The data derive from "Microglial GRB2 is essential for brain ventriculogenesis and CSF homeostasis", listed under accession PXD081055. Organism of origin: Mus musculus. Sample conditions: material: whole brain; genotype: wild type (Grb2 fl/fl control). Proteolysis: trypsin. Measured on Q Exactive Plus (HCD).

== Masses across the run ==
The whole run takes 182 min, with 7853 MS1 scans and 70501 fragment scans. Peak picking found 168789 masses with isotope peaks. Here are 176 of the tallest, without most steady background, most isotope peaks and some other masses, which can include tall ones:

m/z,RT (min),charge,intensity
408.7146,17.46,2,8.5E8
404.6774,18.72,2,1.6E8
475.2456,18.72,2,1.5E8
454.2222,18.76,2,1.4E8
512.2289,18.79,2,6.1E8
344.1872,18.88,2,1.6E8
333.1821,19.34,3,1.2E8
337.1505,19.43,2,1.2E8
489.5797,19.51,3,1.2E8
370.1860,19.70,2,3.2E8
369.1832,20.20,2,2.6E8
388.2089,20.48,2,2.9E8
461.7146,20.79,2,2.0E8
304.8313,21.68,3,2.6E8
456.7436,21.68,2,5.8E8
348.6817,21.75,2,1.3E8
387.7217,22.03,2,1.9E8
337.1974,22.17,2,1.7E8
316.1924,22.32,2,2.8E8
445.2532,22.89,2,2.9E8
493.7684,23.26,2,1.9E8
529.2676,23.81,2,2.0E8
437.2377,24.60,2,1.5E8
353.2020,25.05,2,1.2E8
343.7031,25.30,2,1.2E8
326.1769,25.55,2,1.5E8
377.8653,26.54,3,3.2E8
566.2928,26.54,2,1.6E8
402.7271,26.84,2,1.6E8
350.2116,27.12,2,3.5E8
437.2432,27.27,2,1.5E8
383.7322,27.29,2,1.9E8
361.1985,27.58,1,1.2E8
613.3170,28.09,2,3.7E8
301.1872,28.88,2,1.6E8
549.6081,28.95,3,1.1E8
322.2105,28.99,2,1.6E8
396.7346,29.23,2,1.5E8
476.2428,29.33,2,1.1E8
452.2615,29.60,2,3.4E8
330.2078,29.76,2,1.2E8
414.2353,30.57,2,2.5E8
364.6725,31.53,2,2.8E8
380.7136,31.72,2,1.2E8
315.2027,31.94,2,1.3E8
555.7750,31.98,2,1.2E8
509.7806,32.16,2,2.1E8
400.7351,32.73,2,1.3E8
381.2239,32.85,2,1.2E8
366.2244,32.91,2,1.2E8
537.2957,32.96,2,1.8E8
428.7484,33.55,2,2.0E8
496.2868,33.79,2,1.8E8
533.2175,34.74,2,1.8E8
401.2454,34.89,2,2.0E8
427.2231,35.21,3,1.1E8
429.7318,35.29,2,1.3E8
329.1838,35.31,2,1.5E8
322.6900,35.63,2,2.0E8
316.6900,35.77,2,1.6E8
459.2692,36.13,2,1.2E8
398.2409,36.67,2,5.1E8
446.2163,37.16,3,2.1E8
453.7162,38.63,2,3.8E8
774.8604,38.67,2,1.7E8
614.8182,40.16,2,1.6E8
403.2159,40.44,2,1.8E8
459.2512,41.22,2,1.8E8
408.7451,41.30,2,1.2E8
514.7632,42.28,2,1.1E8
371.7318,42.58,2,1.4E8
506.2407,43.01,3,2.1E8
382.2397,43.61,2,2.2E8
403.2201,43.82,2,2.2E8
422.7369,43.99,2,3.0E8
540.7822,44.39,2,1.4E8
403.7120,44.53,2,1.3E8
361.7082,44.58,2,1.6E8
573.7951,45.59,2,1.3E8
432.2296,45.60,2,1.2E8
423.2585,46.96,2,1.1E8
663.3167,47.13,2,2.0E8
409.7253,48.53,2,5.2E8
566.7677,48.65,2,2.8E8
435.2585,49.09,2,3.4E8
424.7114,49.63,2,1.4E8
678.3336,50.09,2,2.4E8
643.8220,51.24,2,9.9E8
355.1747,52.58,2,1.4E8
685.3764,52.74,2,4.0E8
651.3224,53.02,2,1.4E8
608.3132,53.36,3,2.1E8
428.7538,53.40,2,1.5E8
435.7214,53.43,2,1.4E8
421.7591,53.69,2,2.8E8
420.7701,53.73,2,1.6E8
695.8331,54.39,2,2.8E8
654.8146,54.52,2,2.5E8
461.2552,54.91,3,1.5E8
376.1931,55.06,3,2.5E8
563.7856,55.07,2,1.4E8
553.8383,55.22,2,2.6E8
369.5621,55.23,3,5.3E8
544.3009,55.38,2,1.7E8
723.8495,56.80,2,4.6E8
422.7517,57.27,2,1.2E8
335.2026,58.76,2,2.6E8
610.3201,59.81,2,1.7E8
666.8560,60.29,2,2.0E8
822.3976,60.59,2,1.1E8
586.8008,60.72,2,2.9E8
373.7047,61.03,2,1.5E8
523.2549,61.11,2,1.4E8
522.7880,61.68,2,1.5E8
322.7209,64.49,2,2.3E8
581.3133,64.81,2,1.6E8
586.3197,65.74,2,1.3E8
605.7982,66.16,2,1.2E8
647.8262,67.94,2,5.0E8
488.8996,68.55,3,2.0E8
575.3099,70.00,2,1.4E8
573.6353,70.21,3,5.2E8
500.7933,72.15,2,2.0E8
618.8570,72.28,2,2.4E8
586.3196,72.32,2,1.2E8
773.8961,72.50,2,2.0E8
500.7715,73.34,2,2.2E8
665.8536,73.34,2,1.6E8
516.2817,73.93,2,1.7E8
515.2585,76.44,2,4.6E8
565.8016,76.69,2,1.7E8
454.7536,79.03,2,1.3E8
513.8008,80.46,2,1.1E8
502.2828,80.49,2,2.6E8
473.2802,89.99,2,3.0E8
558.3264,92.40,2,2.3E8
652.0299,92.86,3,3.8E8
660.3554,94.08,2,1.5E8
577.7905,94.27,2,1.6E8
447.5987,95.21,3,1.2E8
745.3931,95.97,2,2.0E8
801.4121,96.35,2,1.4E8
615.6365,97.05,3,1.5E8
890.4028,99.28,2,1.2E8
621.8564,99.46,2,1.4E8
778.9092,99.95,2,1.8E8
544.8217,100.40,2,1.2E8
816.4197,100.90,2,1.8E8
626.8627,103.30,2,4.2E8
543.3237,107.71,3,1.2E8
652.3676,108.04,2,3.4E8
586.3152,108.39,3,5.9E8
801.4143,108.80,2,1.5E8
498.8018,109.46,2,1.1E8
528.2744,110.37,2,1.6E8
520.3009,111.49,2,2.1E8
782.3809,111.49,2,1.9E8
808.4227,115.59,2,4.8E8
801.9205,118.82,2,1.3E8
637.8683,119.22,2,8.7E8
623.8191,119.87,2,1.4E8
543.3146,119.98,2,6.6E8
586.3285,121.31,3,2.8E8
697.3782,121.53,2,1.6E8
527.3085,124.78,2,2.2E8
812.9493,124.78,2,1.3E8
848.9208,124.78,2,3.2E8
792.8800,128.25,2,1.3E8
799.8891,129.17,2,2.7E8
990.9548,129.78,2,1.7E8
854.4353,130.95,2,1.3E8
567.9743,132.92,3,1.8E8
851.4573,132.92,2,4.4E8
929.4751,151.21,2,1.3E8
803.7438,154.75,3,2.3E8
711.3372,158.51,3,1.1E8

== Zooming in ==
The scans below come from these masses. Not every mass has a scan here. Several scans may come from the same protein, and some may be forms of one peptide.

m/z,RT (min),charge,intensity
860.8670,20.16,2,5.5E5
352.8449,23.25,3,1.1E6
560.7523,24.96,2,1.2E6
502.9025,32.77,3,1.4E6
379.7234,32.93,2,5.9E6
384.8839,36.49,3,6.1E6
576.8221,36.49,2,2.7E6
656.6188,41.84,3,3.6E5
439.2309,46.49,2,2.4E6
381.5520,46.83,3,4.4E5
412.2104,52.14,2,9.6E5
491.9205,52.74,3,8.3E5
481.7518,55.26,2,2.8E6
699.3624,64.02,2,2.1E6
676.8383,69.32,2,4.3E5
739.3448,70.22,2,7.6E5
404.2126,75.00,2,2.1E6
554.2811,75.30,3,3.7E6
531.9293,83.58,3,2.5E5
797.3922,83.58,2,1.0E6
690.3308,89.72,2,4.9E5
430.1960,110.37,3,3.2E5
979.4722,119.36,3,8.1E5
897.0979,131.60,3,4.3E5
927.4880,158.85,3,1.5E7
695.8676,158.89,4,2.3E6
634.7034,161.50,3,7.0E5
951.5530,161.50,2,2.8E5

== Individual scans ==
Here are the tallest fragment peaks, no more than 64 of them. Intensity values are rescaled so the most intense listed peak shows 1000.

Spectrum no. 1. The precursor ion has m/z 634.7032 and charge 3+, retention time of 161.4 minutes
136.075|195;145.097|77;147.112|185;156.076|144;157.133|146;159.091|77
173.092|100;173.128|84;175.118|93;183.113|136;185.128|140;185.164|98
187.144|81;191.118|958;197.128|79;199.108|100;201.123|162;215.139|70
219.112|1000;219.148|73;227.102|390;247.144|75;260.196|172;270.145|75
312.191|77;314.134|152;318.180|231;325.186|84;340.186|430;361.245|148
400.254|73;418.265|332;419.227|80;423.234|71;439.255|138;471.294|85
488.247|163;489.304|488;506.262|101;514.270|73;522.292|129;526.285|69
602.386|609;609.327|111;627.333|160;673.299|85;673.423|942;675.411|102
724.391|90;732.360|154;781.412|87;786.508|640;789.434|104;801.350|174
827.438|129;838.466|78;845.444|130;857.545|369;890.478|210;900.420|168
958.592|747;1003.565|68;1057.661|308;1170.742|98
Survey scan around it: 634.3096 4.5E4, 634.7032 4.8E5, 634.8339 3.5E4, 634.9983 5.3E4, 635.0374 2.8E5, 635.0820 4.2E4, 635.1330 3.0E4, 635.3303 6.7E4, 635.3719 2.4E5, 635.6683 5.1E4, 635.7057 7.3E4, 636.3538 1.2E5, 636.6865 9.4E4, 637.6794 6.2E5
Explained peaks: y1 = 147.112, y2 = 260.196, y3 = 361.245, y4 = 418.265, y5 = 489.304, y6 = 602.386, y7 = 673.423, y8 = 786.508, y9 = 857.545, y10 = 958.592, y11 = 1057.661, y12 = 1170.742, b2 = 219.112, b3 = 318.180, b4 = 419.227, b5 = 506.262, b7 = 732.360, b8 = 845.444, y4-H2O = 400.254, y4-NH3++ = 201.123, y5-H2O = 471.294, b5-H2O = 488.247, a2 = 191.118, TA-CO internal = 145.097, AL-CO internal = 157.133, TA internal = 173.092, AL internal = 185.128, TL-CO internal = 187.144, TL-H2O internal = 197.128, PE-CO internal = 199.108, TL internal = 215.139, FV-CO internal = 219.148, PE internal = 227.102, FV internal = 247.144, SPE internal = 314.134, PEI internal = 340.186, PEIV internal = 439.255
Top candidate: AFVTSPEIVTALAIAGTLK
Chance of being right: 99%
Source protein: Aconitate hydratase, mitochondrial (Aco2, Q99KI0)

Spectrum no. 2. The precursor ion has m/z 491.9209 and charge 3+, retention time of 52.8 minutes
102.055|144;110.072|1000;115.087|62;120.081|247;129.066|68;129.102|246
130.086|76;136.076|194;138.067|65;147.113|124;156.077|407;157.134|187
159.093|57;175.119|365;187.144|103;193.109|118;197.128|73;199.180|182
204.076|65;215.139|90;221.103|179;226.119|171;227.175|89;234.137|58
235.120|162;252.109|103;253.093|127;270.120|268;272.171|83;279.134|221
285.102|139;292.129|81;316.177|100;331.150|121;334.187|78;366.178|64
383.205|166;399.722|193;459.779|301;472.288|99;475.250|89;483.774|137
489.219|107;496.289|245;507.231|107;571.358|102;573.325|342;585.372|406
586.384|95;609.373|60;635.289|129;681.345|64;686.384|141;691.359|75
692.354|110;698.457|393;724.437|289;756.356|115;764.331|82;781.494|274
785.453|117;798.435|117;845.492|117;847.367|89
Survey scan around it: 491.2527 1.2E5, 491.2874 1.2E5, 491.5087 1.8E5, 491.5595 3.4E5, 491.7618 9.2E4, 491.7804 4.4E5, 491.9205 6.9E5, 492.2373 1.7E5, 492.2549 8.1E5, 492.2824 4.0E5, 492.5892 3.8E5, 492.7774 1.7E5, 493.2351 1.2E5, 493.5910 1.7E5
Explained peaks: y1 = 156.077, y2 = 270.120, y3 = 383.205, y4 = 496.289, y5 = 609.373, b2 = 235.120, b5 = 507.231, b6 = 635.289, b7 = 764.331, y1-H2O = 138.067, y2-H2O = 252.109, y2-NH3 = 253.093, y3-NH3 = 366.178, b3-H2O = 331.150, b5-H2O = 489.219, b8-H2O = 847.367, imm E = 102.055, imm H = 110.072
Top candidate: HPNGTQETILLNH
Chance of being right: 99%
Source protein: Aconitate hydratase, mitochondrial (Aco2, Q99KI0)

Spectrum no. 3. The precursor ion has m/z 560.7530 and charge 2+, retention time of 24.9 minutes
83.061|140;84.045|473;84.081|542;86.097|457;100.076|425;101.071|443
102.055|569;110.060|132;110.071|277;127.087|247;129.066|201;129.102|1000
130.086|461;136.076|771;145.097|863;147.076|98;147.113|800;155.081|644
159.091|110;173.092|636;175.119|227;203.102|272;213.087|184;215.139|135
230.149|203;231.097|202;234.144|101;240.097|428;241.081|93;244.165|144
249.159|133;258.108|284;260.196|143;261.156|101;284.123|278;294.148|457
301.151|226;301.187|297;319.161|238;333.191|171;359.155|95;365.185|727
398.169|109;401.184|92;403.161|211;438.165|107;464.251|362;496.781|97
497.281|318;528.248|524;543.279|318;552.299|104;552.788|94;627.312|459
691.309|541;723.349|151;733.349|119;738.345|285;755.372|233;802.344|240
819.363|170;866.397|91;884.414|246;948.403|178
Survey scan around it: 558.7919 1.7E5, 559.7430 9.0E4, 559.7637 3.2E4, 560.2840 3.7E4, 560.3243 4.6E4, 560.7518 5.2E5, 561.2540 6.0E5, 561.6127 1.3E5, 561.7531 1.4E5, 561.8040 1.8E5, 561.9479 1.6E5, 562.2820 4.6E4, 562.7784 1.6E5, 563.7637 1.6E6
Explained peaks: y1 = 147.113, y2 = 294.148, y3 = 365.185, y4 = 528.248, y5 = 691.309, y6 = 819.363, y7 = 948.403, b2 = 173.092, y1-H2O = 129.102, y1-NH3 = 130.086, y2-CH4SO = 230.149, y3-CH4SO = 301.187, y4-CH4SO = 464.251, y5-CH4SO = 627.312, y6-CH4SO = 755.372, y6-NH3 = 802.344, y7-CH4SO = 884.414, b2-H2O = 155.081, b3-H2O = 284.123, a2 = 145.097, TEQ internal = 359.155, YYA internal = 398.169, imm E-H2O = 84.045, imm K-NH3 = 84.081, imm Q = 101.071, imm E = 102.055, imm Y = 136.076
Top candidate: ATEQYYAM[Oxidation]K
Chance of being right: 99%
Source protein: cAMP-dependent protein kinase catalytic subunit beta (Prkacb, P68181)

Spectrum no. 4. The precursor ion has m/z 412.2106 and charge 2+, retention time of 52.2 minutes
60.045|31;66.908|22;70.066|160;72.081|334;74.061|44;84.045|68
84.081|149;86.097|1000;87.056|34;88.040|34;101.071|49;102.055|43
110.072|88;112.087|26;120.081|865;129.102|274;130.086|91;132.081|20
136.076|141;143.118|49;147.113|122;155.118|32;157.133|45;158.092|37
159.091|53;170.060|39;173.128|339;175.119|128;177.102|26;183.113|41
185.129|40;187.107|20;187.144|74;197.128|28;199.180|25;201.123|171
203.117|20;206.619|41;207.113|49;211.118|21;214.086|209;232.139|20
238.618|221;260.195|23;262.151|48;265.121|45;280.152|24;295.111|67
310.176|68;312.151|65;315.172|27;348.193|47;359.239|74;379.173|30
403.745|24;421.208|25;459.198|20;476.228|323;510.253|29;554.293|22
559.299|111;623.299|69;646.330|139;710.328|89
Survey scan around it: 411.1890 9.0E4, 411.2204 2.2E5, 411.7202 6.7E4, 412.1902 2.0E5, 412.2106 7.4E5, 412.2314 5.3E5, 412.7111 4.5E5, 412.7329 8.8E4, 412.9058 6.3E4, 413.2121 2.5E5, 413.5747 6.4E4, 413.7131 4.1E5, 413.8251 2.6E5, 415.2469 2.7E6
Explained peaks: y1 = 175.119, y2 = 232.139, y3 = 379.173, y4 = 476.228, y4++ = 238.618, y5 = 623.299, y5++ = 312.151, y6 = 710.328, b2 = 201.123, b3 = 348.193, y1-NH3 = 158.092, y4-NH3 = 459.198, y4-CH4SO++ = 206.619, y5-CH4SO = 559.299, y5-CH4SO++ = 280.152, y6-CH4SO = 646.330, b2-H2O = 183.113, a2 = 173.128, imm S = 60.045, imm P = 70.066, imm L/I = 86.097, imm R-NH3 = 112.087, imm F = 120.081
Top candidate: LSFPM[Oxidation]GR
Chance of being right: 99%
Source protein: Synaptojanin-1 (Synj1, Q8CHC4)

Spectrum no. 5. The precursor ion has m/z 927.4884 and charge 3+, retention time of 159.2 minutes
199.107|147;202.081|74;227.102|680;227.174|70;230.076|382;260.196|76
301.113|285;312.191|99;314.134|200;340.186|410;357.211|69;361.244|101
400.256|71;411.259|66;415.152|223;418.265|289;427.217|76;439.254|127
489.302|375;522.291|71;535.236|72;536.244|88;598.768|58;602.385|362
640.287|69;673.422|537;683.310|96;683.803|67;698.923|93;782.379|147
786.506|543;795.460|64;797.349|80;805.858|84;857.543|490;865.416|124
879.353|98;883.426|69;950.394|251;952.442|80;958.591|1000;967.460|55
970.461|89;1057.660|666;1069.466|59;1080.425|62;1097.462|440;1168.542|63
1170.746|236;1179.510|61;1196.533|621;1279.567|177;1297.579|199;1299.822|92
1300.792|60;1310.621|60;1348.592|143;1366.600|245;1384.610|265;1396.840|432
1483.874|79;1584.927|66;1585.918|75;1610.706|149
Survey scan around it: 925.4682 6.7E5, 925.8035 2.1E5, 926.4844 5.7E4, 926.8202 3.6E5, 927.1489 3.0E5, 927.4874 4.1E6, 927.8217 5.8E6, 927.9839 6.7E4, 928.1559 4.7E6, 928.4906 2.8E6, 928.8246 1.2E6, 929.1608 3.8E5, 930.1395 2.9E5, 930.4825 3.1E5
Relative to scan 1, the neutral mass is about 878.36 Da heavier. Recurring here: that scan's y5, y6, y7, y8, y9, y10, y11 and y12. Shifted by that mass: that scan's b2 to 1097.462 (b10 here), b3 to 1196.533 (b11 here), b4 to 1297.579 (b12 here), b5 to 1384.610 (b13 here), b7 to 1610.706 (b15 here).
Explained peaks: y2 = 260.196, y3 = 361.244, y4 = 418.265, y5 = 489.302, y6 = 602.385, y7 = 673.422, y8 = 786.506, y9 = 857.543, y10 = 958.591, y11 = 1057.660, y12 = 1170.746, y14 = 1396.840, y14++ = 698.923, y15 = 1483.874, y16 = 1584.927, b2 = 230.076, b3 = 301.113, b4 = 415.152, b8 = 879.353, b9 = 950.394, b10 = 1097.462, b11 = 1196.533, b11++ = 598.768, b12 = 1297.579, b13 = 1384.610, b15 = 1610.706, b15++ = 805.858, y4-H2O = 400.256, b10-NH3 = 1080.425, b11-NH3 = 1179.510, b12-H2O = 1279.567, b12-H2O++ = 640.287, b13-H2O = 1366.600, b13-H2O++ = 683.803, b15-NH3++ = 797.349, a2 = 202.081, a10 = 1069.466, a11 = 1168.542, PE-CO internal = 199.107, PE internal = 227.102, SPE internal = 314.134, PEI internal = 340.186, TALA internal = 357.211, SPEI internal = 427.217, PEIV internal = 439.254, PETHA internal = 536.244, PETHAF internal = 683.310, y16 isotope = 1585.918
Top candidate: NDANPETHAFVTSPEIVTALAIAGTLK
Chance of being right: 99%
Source protein: Aconitate hydratase, mitochondrial (Aco2, Q99KI0)

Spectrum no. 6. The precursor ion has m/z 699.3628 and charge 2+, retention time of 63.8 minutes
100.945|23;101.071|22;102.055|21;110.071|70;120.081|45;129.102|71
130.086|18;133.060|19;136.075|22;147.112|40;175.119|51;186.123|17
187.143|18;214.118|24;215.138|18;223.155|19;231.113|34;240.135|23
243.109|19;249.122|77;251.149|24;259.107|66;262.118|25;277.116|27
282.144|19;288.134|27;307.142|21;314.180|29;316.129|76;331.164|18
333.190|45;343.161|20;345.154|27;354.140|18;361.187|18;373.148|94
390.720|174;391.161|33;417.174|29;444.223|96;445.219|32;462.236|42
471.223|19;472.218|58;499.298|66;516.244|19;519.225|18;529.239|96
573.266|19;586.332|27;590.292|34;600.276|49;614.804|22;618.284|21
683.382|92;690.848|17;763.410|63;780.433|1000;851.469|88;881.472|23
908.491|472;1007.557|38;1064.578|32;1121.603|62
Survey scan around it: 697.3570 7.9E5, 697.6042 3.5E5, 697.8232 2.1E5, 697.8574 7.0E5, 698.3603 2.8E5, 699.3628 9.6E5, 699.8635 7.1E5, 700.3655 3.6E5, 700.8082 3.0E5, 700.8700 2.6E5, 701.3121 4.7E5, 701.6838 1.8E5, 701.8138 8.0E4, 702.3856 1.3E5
Explained peaks: y1 = 175.119, y5 = 499.298, y6 = 586.332, y7 = 683.382, y8 = 780.433, y8++ = 390.720, y9 = 851.469, y10 = 908.491, y11 = 1007.557, y12 = 1064.578, y13 = 1121.603, b2 = 277.116, b4 = 391.161, b7 = 618.284, y7-H2O++ = 333.190, y8-NH3 = 763.410, b2-H2O = 259.107, b3-H2O = 316.129, b4-H2O = 373.148, b5-H2O = 472.218, b6-H2O = 529.239, b7-H2O = 600.276, a1 = 102.055, a2 = 249.122, a7 = 590.292, precursor-NH3++ = 690.848, GGV internal = 214.118, FGG internal = 262.118, PPS internal = 282.144, FGGV internal = 361.187, imm F = 120.081
Top candidate: EFGGVGAPPSPGVAR
Chance of being right: 99%
Source protein: Synaptojanin-1 (Synj1, Q8CHC4)

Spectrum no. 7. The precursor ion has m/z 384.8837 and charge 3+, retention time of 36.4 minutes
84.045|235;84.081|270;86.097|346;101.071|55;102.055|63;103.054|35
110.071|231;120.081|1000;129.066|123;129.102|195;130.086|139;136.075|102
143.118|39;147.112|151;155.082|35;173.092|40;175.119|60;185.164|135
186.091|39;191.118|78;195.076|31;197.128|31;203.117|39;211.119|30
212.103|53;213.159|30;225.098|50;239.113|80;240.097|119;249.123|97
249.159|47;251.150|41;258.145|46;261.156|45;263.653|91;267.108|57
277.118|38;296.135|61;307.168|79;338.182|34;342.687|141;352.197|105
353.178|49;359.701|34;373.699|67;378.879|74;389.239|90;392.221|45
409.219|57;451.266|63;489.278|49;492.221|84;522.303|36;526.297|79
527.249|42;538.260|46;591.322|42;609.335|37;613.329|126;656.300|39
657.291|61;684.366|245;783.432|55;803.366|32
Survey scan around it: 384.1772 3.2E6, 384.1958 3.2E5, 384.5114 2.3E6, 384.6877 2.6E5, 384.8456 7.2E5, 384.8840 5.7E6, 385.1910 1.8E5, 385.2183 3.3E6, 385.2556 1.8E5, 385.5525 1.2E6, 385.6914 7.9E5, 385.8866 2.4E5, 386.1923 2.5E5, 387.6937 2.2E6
Explained peaks: y1 = 147.112, y3 = 389.239, y4 = 526.297, y4++ = 263.653, y5 = 613.329, y5++ = 307.168, y6 = 684.366, y6++ = 342.687, y7 = 783.432, y7++ = 392.221, y1-H2O = 129.102, y1-NH3 = 130.086, y2-H2O = 258.145, b2-H2O = 239.113, b2-NH3 = 240.097, b3-H2O = 352.197, b3-NH3 = 353.178, b4-H2O = 451.266, b5-H2O = 522.303, b6-H2O = 609.335, b7-H2O++ = 373.699, a1 = 101.071, precursor-H2O+++ = 378.879, LV-CO internal = 185.164, LV internal = 213.159, SH internal = 225.098, HL internal = 251.150, ASH internal = 296.135, SHL internal = 338.182, ASHL internal = 409.219, imm E-H2O = 84.045, imm K-NH3 = 84.081, imm L/I = 86.097, imm E = 102.055, imm H = 110.071
Top candidate: QQLVASHLEK
Chance of being right: 99%
Source protein: Dynactin subunit 2 (Dctn2, Q99KJ8)

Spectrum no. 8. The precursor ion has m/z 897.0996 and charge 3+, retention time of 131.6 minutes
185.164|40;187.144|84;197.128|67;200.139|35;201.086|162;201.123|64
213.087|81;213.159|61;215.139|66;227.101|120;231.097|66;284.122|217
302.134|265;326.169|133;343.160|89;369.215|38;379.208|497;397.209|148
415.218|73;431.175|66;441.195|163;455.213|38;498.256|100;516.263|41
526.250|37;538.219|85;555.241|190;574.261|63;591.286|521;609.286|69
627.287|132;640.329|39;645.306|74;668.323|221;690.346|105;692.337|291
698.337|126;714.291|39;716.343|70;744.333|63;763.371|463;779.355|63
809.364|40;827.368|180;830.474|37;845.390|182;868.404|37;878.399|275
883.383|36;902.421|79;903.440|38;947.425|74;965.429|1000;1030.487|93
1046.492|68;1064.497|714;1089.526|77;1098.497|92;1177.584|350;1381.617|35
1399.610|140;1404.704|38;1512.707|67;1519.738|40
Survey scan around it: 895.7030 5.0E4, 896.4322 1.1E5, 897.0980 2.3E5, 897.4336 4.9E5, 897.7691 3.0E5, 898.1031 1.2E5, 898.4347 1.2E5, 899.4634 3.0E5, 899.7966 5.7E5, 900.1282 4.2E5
Explained peaks: y3 = 379.208, y5 = 591.286, y6 = 692.337, y7 = 763.371, y8 = 878.399, y9 = 965.429, y10 = 1064.497, y11 = 1177.584, y13 = 1404.704, y14 = 1519.738, b2 = 201.086, b3 = 302.134, b4 = 415.218, b5 = 516.263, b6 = 645.306, b7 = 716.343, b8 = 845.390, b13 = 1399.610, b14 = 1512.707, y5-NH3 = 574.261, y9-H2O = 947.425, y10-H2O = 1046.492, b3-H2O = 284.122, b4-H2O = 397.209, b5-H2O = 498.256, b7-H2O = 698.337, b8-H2O = 827.368, b13-H2O = 1381.617, LV-CO internal = 185.164, TI-CO internal = 187.144, TI-H2O internal = 197.128, PD internal = 213.087, LV internal = 213.159, TI internal = 215.139, EP internal = 227.101, ET internal = 231.097, PEV internal = 326.169, DNL internal = 343.160, TEAE internal = 431.175, PEVD internal = 441.195, EPEV internal = 455.213, PEVDN internal = 555.241, PEVDNL internal = 668.323
Top candidate: AETITEAEPEVDNLLVSDATPDGFR
Chance of being right: 99%
Source protein: Tenascin (Tnc, Q80YX1)

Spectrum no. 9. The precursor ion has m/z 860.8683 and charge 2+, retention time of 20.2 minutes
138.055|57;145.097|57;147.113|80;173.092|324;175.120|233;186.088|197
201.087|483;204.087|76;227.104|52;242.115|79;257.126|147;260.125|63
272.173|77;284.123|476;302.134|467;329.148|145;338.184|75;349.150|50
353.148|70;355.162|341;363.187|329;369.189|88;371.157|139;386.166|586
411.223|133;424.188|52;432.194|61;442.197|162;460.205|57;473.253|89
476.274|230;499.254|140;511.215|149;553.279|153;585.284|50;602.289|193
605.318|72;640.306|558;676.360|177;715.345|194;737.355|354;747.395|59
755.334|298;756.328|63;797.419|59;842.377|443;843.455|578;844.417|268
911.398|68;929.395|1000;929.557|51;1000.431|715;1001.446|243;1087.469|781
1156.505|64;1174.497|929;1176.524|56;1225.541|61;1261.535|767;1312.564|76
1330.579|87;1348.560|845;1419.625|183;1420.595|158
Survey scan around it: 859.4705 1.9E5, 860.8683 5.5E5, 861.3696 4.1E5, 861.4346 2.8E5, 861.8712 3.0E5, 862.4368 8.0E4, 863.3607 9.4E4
Explained peaks: y1 = 175.120, y2 = 338.184, y4 = 553.279, y5 = 640.306, y6 = 755.334, y7 = 842.377, y8 = 929.395, y9 = 1000.431, y10 = 1087.469, y11 = 1174.497, y12 = 1261.535, y13 = 1348.560, y14 = 1419.625, b2 = 201.087, b3 = 302.134, b5 = 460.205, y8-H2O = 911.398, y11-H2O = 1156.505, b3-H2O = 284.123, b4-H2O = 355.162, b5-H2O = 442.197, a2 = 173.092, TAS-H2O internal = 242.115, TAS internal = 260.125
Top candidate: AETASSSSASSDSSQYR
Chance of being right: 99%
Source protein: Phospholipid phosphatase-related protein type 3 (Plppr3, Q7TPB0)

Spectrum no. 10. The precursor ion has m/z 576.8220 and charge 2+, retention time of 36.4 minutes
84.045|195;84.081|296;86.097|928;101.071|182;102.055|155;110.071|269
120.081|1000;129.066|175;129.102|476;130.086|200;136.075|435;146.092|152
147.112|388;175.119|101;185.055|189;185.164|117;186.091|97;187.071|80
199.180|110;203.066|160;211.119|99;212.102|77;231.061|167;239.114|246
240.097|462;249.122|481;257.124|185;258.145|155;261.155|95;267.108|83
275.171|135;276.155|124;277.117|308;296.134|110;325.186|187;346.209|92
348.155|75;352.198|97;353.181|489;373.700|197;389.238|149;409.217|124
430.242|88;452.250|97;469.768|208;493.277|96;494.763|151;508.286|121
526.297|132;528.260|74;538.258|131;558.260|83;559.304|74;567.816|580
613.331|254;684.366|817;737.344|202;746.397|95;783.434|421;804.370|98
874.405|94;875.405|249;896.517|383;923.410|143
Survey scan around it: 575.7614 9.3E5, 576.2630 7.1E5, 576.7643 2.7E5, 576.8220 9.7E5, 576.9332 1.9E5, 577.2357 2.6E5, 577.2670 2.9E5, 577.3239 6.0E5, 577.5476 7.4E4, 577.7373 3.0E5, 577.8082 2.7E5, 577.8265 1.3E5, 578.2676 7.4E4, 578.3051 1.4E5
Same neutral mass as scan 7, in a different charge state and at about the same time. Recurring here: scan 7's y1, y3, y4, y5, y6 and y7.
Explained peaks: y1 = 147.112, y2 = 276.155, y3 = 389.238, y4 = 526.297, y5 = 613.331, y6 = 684.366, y7 = 783.434, y8 = 896.517, b2 = 257.124, y1-H2O = 129.102, y1-NH3 = 130.086, y2-H2O = 258.145, y4-H2O = 508.286, b2-H2O = 239.114, b2-NH3 = 240.097, b3-H2O = 352.198, b3-NH3 = 353.181, b4-NH3 = 452.250, b7-H2O = 746.397, b7-H2O++ = 373.700, b8-H2O++ = 430.242, b9-H2O++ = 494.763, a1 = 101.071, precursor-H2O++ = 567.816, ASH internal = 296.134, ASHL internal = 409.217, imm E-H2O = 84.045, imm K-NH3 = 84.081, imm L/I = 86.097, imm E = 102.055, imm H = 110.071
Top candidate: QQLVASHLEK
Chance of being right: 99%
Source protein: Dynactin subunit 2 (Dctn2, Q99KJ8)

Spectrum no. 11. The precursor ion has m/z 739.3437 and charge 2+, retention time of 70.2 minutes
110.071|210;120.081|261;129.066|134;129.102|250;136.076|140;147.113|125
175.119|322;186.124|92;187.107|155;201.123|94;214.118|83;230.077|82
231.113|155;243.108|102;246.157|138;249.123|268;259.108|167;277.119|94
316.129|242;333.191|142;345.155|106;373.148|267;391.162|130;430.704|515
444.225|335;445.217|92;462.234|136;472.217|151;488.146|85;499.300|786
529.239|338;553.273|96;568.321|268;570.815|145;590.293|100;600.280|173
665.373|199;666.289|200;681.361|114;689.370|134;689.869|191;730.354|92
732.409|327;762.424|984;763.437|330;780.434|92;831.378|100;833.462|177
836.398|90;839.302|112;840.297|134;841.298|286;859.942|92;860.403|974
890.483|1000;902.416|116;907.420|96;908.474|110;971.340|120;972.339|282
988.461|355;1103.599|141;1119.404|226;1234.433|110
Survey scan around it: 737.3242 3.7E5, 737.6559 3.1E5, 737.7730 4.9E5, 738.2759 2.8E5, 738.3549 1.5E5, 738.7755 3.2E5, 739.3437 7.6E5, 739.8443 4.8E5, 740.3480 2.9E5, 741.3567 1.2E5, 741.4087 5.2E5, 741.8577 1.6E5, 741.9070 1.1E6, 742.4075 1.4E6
Compared with scan 6, the neutral mass is about 79.96 Da heavier. Shared peaks include scan 6's b2, b4, y1 and y5. Moved by the same mass, divided by the ion's charge: scan 6's y6 to 666.289, y8 to 860.403, y8++ to 430.704, y10 to 988.461.
Explained peaks: y1 = 175.119, y2 = 246.157, y5 = 499.300, y6 = 666.289, y8 = 860.403, y8++ = 430.704, y10 = 988.461, b2 = 277.119, b4 = 391.162, y6-H3PO4 = 568.321, y7-H3PO4 = 665.373, y7-H3PO4++ = 333.191, y8-H3PO4 = 762.424, y9-H3PO4 = 833.462, y10-H3PO4 = 890.483, y13-H3PO4 = 1103.599, b2-H2O = 259.108, b3-H2O = 316.129, b4-H2O = 373.148, b5-H2O = 472.217, b6-H2O = 529.239, b7-H2O = 600.280, a2 = 249.123, GA internal = 129.066, GGV internal = 214.118, imm F = 120.081
Top candidate: EFGGVGAPPS[Phospho]PGVAR
Chance of being right: 99%
Source protein: Synaptojanin-1 (Synj1, Q8CHC4)

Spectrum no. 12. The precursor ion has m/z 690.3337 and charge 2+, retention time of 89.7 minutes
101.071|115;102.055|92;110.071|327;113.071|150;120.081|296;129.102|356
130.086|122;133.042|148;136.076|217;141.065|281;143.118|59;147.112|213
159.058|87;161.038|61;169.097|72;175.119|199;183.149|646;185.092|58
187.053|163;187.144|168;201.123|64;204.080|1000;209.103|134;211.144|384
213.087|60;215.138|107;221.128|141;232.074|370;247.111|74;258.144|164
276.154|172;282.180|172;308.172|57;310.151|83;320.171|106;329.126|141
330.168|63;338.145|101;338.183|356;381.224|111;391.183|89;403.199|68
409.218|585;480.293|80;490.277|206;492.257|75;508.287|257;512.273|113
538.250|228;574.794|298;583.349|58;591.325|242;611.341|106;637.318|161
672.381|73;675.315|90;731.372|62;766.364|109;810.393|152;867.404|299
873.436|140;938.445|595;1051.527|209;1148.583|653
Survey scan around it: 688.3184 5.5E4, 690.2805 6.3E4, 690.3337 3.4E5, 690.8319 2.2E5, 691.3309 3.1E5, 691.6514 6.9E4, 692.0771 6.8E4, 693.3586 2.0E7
Explained peaks: y1 = 147.112, y2 = 276.154, y3 = 391.183, y4 = 538.250, y5 = 637.318, y6 = 766.364, y7 = 867.404, y8 = 938.445, y9 = 1051.527, y10 = 1148.583, y10++ = 574.794, b2 = 232.074, b3 = 329.126, y1-H2O = 129.102, y1-NH3 = 130.086, y2-H2O = 258.144, a1 = 133.042, a2 = 204.080, AP internal = 169.097, PL-CO internal = 183.149, PL internal = 211.144, APL internal = 282.180, TEV internal = 330.168, PLATE internal = 512.273, PLATEV internal = 611.341, imm E = 102.055, imm F = 120.081
Top candidate: C[Carbamidomethyl]APLATEVFDEK
Chance of being right: 90%
Source protein: A-kinase anchor protein 12 (Akap12, Q9WTQ5)

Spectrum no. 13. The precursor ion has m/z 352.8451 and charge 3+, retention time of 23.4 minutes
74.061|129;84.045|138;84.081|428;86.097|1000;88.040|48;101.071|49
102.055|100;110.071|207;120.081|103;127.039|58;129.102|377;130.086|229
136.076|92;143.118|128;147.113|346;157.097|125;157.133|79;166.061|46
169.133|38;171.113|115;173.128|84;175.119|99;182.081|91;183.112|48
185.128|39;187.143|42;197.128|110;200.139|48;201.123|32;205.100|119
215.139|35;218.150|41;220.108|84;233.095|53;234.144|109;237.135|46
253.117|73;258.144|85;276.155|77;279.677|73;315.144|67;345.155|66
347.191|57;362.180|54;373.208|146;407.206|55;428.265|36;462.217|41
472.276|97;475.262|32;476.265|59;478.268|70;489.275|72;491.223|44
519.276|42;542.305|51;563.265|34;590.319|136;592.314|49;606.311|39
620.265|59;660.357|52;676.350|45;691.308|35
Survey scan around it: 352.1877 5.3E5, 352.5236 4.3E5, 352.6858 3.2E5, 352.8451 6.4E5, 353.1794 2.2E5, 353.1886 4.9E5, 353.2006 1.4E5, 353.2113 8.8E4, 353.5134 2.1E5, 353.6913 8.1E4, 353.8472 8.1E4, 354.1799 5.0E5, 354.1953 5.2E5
Explained peaks: y1 = 147.113, y1++ = 74.061, y5 = 519.276, y6 = 606.311, y1-H2O = 129.102, y1-NH3 = 130.086, imm K-NH3 = 84.081, imm L/I = 86.097, imm D = 88.040, imm Y = 136.076
Top candidate: SSLYSSDIGK
Chance of being right: 60%
Source protein: 2-oxoadipate dehydrogenase complex component E1 (Dhtkd1, A2ATU0), if the peptide is right

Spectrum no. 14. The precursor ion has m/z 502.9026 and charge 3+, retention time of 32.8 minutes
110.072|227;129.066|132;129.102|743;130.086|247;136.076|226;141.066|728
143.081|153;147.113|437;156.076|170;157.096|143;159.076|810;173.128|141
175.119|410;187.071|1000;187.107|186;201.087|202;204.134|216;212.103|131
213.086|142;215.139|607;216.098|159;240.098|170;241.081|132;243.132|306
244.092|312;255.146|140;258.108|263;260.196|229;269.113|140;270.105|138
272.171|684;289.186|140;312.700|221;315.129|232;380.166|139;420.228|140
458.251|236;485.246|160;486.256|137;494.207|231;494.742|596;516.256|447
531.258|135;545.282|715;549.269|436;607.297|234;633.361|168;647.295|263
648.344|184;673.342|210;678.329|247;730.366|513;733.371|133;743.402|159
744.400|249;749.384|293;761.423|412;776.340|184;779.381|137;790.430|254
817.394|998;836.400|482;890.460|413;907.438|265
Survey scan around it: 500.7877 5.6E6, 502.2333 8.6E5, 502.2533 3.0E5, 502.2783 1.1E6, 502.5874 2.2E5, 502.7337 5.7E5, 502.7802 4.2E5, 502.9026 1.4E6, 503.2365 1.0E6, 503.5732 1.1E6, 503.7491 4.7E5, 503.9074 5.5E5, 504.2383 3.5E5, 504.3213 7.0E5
Explained peaks: y1 = 156.076, y3 = 380.166, y4 = 494.207, y5 = 607.297, y6 = 678.329, y7 = 779.381, y8 = 836.400, y9 = 907.438, b2 = 187.071, a2 = 159.076, GEA-H2O internal = 240.098, GGE internal = 244.092, GEA internal = 258.108, GGEA internal = 315.129, imm H = 110.072
Top candidate: ADVGGEAAGTAINHSH
Chance of being right: 99%
Source protein: BTB/POZ domain-containing protein 17 (Btbd17, Q9DB72)

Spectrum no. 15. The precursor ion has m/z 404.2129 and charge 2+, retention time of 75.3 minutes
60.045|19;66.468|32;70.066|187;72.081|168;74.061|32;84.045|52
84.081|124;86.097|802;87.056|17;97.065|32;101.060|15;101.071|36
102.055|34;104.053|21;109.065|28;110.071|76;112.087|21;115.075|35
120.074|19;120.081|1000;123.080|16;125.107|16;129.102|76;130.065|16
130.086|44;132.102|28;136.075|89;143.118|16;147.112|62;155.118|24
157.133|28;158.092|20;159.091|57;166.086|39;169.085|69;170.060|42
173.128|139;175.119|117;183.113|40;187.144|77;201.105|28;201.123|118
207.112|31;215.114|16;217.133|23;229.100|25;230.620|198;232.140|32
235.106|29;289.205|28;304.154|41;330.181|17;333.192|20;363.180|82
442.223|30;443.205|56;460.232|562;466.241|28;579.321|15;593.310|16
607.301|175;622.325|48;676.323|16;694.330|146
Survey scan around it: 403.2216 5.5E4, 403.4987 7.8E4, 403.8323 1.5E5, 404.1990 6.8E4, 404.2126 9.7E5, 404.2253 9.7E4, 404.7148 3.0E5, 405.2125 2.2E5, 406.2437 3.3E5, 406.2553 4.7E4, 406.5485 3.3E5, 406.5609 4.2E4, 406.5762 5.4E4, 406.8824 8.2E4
Against scan 4, this peptide measures about 16.00 Da lighter. Shared peaks include that scan's b2, y1 and y2. Shifted by that mass, divided by the ion's charge: that scan's y3 to 363.180, y4 to 460.232, y4++ to 230.620, y5 to 607.301, y5++ to 304.154.
Explained peaks: y1 = 175.119, y2 = 232.140, y3 = 363.180, y4 = 460.232, y4++ = 230.620, y5 = 607.301, y5++ = 304.154, y6 = 694.330, b2 = 201.123, y1-NH3 = 158.092, y2-NH3 = 215.114, y4-H2O = 442.223, y4-NH3 = 443.205, y6-H2O = 676.323, b2-H2O = 183.113, b3-H2O = 330.181, a2 = 173.128, PM-CO internal = 201.105, SF-CO internal = 207.112, PM internal = 229.100, SF internal = 235.106, imm S = 60.045, imm P = 70.066, imm L/I = 86.097, imm M = 104.053, imm R-NH3 = 112.087, imm F = 120.081
Top candidate: LSFPMGR
Chance of being right: 99%
Source protein: Synaptojanin-1 (Synj1, Q8CHC4)

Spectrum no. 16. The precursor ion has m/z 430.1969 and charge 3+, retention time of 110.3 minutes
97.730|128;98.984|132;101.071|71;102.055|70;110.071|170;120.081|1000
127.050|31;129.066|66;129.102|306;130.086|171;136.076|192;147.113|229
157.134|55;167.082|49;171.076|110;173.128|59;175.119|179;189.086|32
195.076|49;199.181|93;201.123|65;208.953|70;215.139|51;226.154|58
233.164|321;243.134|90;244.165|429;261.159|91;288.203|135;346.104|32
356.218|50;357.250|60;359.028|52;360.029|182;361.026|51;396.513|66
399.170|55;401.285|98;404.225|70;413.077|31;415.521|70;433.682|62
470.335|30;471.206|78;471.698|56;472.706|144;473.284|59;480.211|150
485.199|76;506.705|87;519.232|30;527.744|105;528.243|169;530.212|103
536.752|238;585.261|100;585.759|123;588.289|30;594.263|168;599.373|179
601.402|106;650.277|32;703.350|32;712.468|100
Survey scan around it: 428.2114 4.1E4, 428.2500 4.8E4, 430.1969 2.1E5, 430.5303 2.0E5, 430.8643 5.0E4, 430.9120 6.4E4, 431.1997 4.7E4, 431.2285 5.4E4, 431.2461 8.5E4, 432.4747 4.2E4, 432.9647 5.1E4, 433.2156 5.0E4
Explained peaks: y1 = 147.113, y8++ = 480.211, y9++ = 536.752, y10++ = 594.263, y10+++ = 396.513, y1-H2O = 129.102, y1-NH3 = 130.086, y8-H2O++ = 471.206, y8-NH3++ = 471.698, y9-H2O++ = 527.744, y9-NH3++ = 528.243, y10-H2O++ = 585.261, y10-NH3++ = 585.759, a2 = 189.086, imm E = 102.055, imm F = 120.081
Top candidate: TDIANLAEEFK plus a calcium ion in place of two protons (+37.947 Da), site not determined
Chance of being right: 25%
Source protein: Aconitate hydratase, mitochondrial (Aco2, Q99KI0), if the peptide is right

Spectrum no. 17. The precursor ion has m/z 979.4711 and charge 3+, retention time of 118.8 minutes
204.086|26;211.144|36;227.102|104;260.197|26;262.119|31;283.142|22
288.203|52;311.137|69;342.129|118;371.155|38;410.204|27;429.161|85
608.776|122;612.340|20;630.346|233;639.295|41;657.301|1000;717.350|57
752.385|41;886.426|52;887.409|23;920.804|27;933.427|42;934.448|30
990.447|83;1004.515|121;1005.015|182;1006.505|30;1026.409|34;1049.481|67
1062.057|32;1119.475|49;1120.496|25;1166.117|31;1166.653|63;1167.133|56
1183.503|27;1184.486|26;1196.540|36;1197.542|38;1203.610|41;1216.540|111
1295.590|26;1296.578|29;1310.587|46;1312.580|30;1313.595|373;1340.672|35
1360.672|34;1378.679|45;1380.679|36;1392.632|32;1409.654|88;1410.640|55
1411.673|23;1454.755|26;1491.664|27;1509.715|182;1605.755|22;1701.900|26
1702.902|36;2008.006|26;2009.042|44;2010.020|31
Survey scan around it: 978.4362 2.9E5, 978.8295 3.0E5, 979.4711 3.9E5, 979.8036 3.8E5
Explained peaks: no ion series assigned
Top candidate: no peptide assigned

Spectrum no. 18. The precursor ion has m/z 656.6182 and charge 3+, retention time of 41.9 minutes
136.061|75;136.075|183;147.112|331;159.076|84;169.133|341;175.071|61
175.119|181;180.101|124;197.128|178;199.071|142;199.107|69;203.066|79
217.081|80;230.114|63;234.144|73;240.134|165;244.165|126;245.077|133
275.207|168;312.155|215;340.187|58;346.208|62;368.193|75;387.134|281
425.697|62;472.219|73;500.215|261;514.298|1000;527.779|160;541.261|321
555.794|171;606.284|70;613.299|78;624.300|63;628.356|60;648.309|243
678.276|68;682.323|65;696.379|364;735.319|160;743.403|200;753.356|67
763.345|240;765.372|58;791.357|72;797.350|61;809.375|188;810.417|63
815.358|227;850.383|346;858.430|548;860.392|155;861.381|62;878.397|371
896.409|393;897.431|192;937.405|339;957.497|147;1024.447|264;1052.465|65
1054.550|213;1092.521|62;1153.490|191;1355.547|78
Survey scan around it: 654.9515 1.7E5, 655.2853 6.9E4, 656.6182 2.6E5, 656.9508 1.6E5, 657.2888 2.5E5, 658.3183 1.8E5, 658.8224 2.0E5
Explained peaks: y1 = 147.112, y2 = 275.207, y5 = 648.309, y6 = 763.345, y7 = 850.383, y7++ = 425.697, y8 = 937.405, y9 = 1024.447, y10 = 1153.490, y12 = 1355.547, y12++ = 678.276, y14++ = 791.357, b3 = 387.134, b4 = 500.215, b5 = 613.299, b7 = 815.358, b6-H2O = 682.323, b7-H2O = 797.350, a4 = 472.219, PEI internal = 340.187
Top candidate: C[Carbamidomethyl]PEILSDESSSDEDEKK
Chance of being right: 99%
Source protein: Protein DEK (Dek, Q7TNV0)

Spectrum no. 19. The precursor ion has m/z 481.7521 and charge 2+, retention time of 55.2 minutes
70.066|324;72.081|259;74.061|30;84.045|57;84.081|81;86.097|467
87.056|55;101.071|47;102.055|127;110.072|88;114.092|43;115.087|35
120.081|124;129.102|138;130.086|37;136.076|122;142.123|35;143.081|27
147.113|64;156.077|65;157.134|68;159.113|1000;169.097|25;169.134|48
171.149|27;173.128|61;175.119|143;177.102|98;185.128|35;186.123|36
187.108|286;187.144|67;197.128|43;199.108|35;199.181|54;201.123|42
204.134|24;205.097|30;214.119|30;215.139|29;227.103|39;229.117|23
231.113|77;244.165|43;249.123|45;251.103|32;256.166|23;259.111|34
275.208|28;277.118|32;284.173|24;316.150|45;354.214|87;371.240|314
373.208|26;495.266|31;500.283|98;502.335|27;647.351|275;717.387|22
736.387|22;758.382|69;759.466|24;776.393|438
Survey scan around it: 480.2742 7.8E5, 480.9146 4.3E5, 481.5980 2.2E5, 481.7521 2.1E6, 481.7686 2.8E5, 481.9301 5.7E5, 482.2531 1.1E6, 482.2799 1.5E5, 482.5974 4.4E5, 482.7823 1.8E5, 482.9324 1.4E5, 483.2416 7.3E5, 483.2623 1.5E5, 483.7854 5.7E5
Explained peaks: y1 = 175.119, y3 = 371.240, y4 = 500.283, y5 = 647.351, y6 = 776.393, b2 = 187.108, b3 = 316.150, y3-NH3 = 354.214, y6-H2O = 758.382, b2-H2O = 169.097, a2 = 159.113, PV-CO internal = 169.134, PV internal = 197.128, EP-CO internal = 199.108, VE-CO internal = 201.123, EP internal = 227.103, VE internal = 229.117, EF-CO internal = 249.123, EF internal = 277.118, imm P = 70.066, imm V = 72.081, imm E-H2O = 84.045, imm E = 102.055, imm F = 120.081
Top candidate: SVEFEPVR
Chance of being right: 99%
Source protein: Probable proton-coupled zinc antiporter SLC30A3 (Slc30a3, P97441)

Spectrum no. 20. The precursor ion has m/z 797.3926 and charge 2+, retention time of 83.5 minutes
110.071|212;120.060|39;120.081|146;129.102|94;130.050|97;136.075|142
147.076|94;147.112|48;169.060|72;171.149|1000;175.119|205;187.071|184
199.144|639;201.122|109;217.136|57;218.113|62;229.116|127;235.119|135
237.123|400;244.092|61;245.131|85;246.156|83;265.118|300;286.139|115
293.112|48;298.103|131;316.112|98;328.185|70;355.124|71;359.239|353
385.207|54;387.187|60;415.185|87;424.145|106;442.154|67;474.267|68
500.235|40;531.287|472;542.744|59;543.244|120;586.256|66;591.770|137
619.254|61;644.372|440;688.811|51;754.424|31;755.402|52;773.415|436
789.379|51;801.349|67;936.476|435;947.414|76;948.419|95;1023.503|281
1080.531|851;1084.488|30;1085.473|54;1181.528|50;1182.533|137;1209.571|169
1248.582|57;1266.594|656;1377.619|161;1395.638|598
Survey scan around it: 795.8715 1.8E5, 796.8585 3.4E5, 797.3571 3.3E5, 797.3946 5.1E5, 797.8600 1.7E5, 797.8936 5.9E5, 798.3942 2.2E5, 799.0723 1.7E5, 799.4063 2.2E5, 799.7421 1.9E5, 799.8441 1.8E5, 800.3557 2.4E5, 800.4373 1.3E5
Explained peaks: y1 = 175.119, y2 = 246.156, y3 = 359.239, y4 = 474.267, y5 = 531.287, y6 = 644.372, y7 = 773.415, y8 = 936.476, y9 = 1023.503, y10 = 1080.531, y11 = 1209.571, y12 = 1266.594, y13 = 1395.638, b2 = 199.144, b3 = 328.185, b4 = 385.207, y7-H2O = 755.402, y12-H2O = 1248.582, y13-H2O = 1377.619, a2 = 171.149, EG-H2O internal = 169.060, EG internal = 187.071, VE-CO internal = 201.122, VE internal = 229.116, GEG internal = 244.092, YE-CO internal = 265.118, VEG internal = 286.139, YE internal = 293.112, EGE-H2O internal = 298.103, EGE internal = 316.112, imm Y = 136.075
Top candidate: VVEGEGSYELGDLAR
Chance of being right: 99%
Source protein: Phospholipid phosphatase-related protein type 3 (Plppr3, Q7TPB0)

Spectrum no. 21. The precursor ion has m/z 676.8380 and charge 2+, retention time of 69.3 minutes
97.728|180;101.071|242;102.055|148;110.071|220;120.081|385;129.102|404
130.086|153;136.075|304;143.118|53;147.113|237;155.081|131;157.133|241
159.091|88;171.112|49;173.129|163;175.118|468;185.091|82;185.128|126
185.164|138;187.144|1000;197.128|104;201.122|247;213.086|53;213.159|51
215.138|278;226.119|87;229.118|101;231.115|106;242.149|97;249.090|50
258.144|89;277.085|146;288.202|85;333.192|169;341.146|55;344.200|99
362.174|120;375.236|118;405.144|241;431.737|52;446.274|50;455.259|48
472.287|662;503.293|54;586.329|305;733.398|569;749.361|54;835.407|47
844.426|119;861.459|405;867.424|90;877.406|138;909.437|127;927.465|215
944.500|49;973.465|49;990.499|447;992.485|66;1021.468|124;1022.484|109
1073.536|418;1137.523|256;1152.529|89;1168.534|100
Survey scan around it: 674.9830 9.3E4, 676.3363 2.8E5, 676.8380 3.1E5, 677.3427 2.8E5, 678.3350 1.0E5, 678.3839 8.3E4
Explained peaks: y1 = 175.118, y2 = 288.202, y3 = 375.236, y4 = 472.287, y5 = 586.329, y6 = 733.398, y7 = 861.459, y8 = 990.499, y9 = 1137.523, b2 = 215.138, b3 = 362.174, y4-NH3 = 455.259, y7-NH3 = 844.426, y8-NH3 = 973.465, y9-CH4SO = 1073.536, b2-H2O = 197.128, a2 = 187.144, SL-CO internal = 173.129, PS internal = 185.091, SL internal = 201.122, M[Oxidation]E-CO internal = 249.090, M[Oxidation]E internal = 277.085, M[Oxidation]EQ internal = 405.144, imm Q = 101.071, imm E = 102.055, imm F = 120.081
Top candidate: TIM[Oxidation]EQFNPSLR at M+1
Chance of being right: 90%

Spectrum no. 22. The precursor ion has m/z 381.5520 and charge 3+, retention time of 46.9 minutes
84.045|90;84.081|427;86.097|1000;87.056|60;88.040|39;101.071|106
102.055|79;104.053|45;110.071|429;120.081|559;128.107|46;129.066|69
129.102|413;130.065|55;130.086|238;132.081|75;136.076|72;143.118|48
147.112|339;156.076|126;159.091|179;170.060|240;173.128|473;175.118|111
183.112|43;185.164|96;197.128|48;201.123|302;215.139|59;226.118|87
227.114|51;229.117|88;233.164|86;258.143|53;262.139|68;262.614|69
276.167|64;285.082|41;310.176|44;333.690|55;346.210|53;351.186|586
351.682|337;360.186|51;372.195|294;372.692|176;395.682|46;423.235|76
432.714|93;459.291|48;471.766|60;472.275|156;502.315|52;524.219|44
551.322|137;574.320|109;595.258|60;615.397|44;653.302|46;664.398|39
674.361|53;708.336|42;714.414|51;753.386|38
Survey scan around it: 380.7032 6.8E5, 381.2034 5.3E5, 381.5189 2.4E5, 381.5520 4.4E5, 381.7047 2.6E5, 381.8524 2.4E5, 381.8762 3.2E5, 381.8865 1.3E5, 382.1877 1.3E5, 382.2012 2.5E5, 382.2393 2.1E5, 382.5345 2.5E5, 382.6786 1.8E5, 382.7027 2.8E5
Explained peaks: y1 = 147.112, y2 = 262.139, y4 = 472.275, y6 = 714.414, y8++ = 471.766, b2 = 201.123, y1-H2O = 129.102, y1-NH3 = 130.086, b2-H2O = 183.112, a2 = 173.128, imm K-NH3 = 84.081, imm L/I = 86.097, imm N = 87.056, imm D = 88.040
Top candidate: SIDLNKPIDK
Chance of being right: 99%
Source protein: Dystrophia myotonica WD repeat-containing protein (Dmwd, Q08274)

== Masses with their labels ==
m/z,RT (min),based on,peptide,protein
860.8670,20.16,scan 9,AETASSSSASSDSSQYR,Plppr3
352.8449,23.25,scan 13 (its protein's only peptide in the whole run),SSLYSSDIGK (uncertain),"Dhtkd1, if the peptide is right (rests on one peptide)"
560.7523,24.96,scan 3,ATEQYYAM[Oxidation]K,Prkacb
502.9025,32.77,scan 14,ADVGGEAAGTAINHSH,Btbd17
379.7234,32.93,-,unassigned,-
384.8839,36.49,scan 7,QQLVASHLEK,Dctn2
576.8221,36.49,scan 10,QQLVASHLEK,Dctn2
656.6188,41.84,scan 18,C[Carbamidomethyl]PEILSDESSSDEDEKK,Dek
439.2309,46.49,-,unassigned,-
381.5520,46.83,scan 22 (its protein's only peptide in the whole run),SIDLNKPIDK,Dmwd (rests on one peptide)
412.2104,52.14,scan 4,LSFPM[Oxidation]GR,Synj1
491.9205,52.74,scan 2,HPNGTQETILLNH,Aco2
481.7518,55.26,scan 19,SVEFEPVR,Slc30a3
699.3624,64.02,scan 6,EFGGVGAPPSPGVAR,Synj1
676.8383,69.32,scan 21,TIM[Oxidation]EQFNPSLR at M+1,-
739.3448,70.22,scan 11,EFGGVGAPPS[Phospho]PGVAR,Synj1
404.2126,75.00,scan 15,LSFPMGR,Synj1
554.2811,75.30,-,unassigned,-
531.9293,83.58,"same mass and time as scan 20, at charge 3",VVEGEGSYELGDLAR,Plppr3
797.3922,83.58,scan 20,VVEGEGSYELGDLAR,Plppr3
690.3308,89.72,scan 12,C[Carbamidomethyl]APLATEVFDEK,Akap12
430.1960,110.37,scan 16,"TDIANLAEEFK plus a calcium ion in place of two protons (+37.947 Da), site not determined (only a guess)","Aco2, if the peptide is right"
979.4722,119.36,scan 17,unassigned,-
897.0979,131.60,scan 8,AETITEAEPEVDNLLVSDATPDGFR,Tnc
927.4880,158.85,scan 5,NDANPETHAFVTSPEIVTALAIAGTLK,Aco2
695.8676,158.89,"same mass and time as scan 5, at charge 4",NDANPETHAFVTSPEIVTALAIAGTLK,Aco2
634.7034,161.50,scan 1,AFVTSPEIVTALAIAGTLK,Aco2
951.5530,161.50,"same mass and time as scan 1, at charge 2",AFVTSPEIVTALAIAGTLK,Aco2

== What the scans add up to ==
- Scans 1, 2 and 5: 3 peptides of Aconitate hydratase, mitochondrial (Aco2, Q99KI0). These scans cover residues 480-506 and 744-756 of its 780 residues. Scan 16 may belong here too.
- Scans 4, 6, 11 and 15: 2 peptides of Synaptojanin-1 (Synj1, Q8CHC4). These scans cover residues 711-717 and 1138-1152 of its 1574 residues.
- Scans 9 and 20: 2 peptides of Phospholipid phosphatase-related protein type 3 (Plppr3, Q7TPB0). These scans cover residues 558-574 and 612-626 of its 716 residues.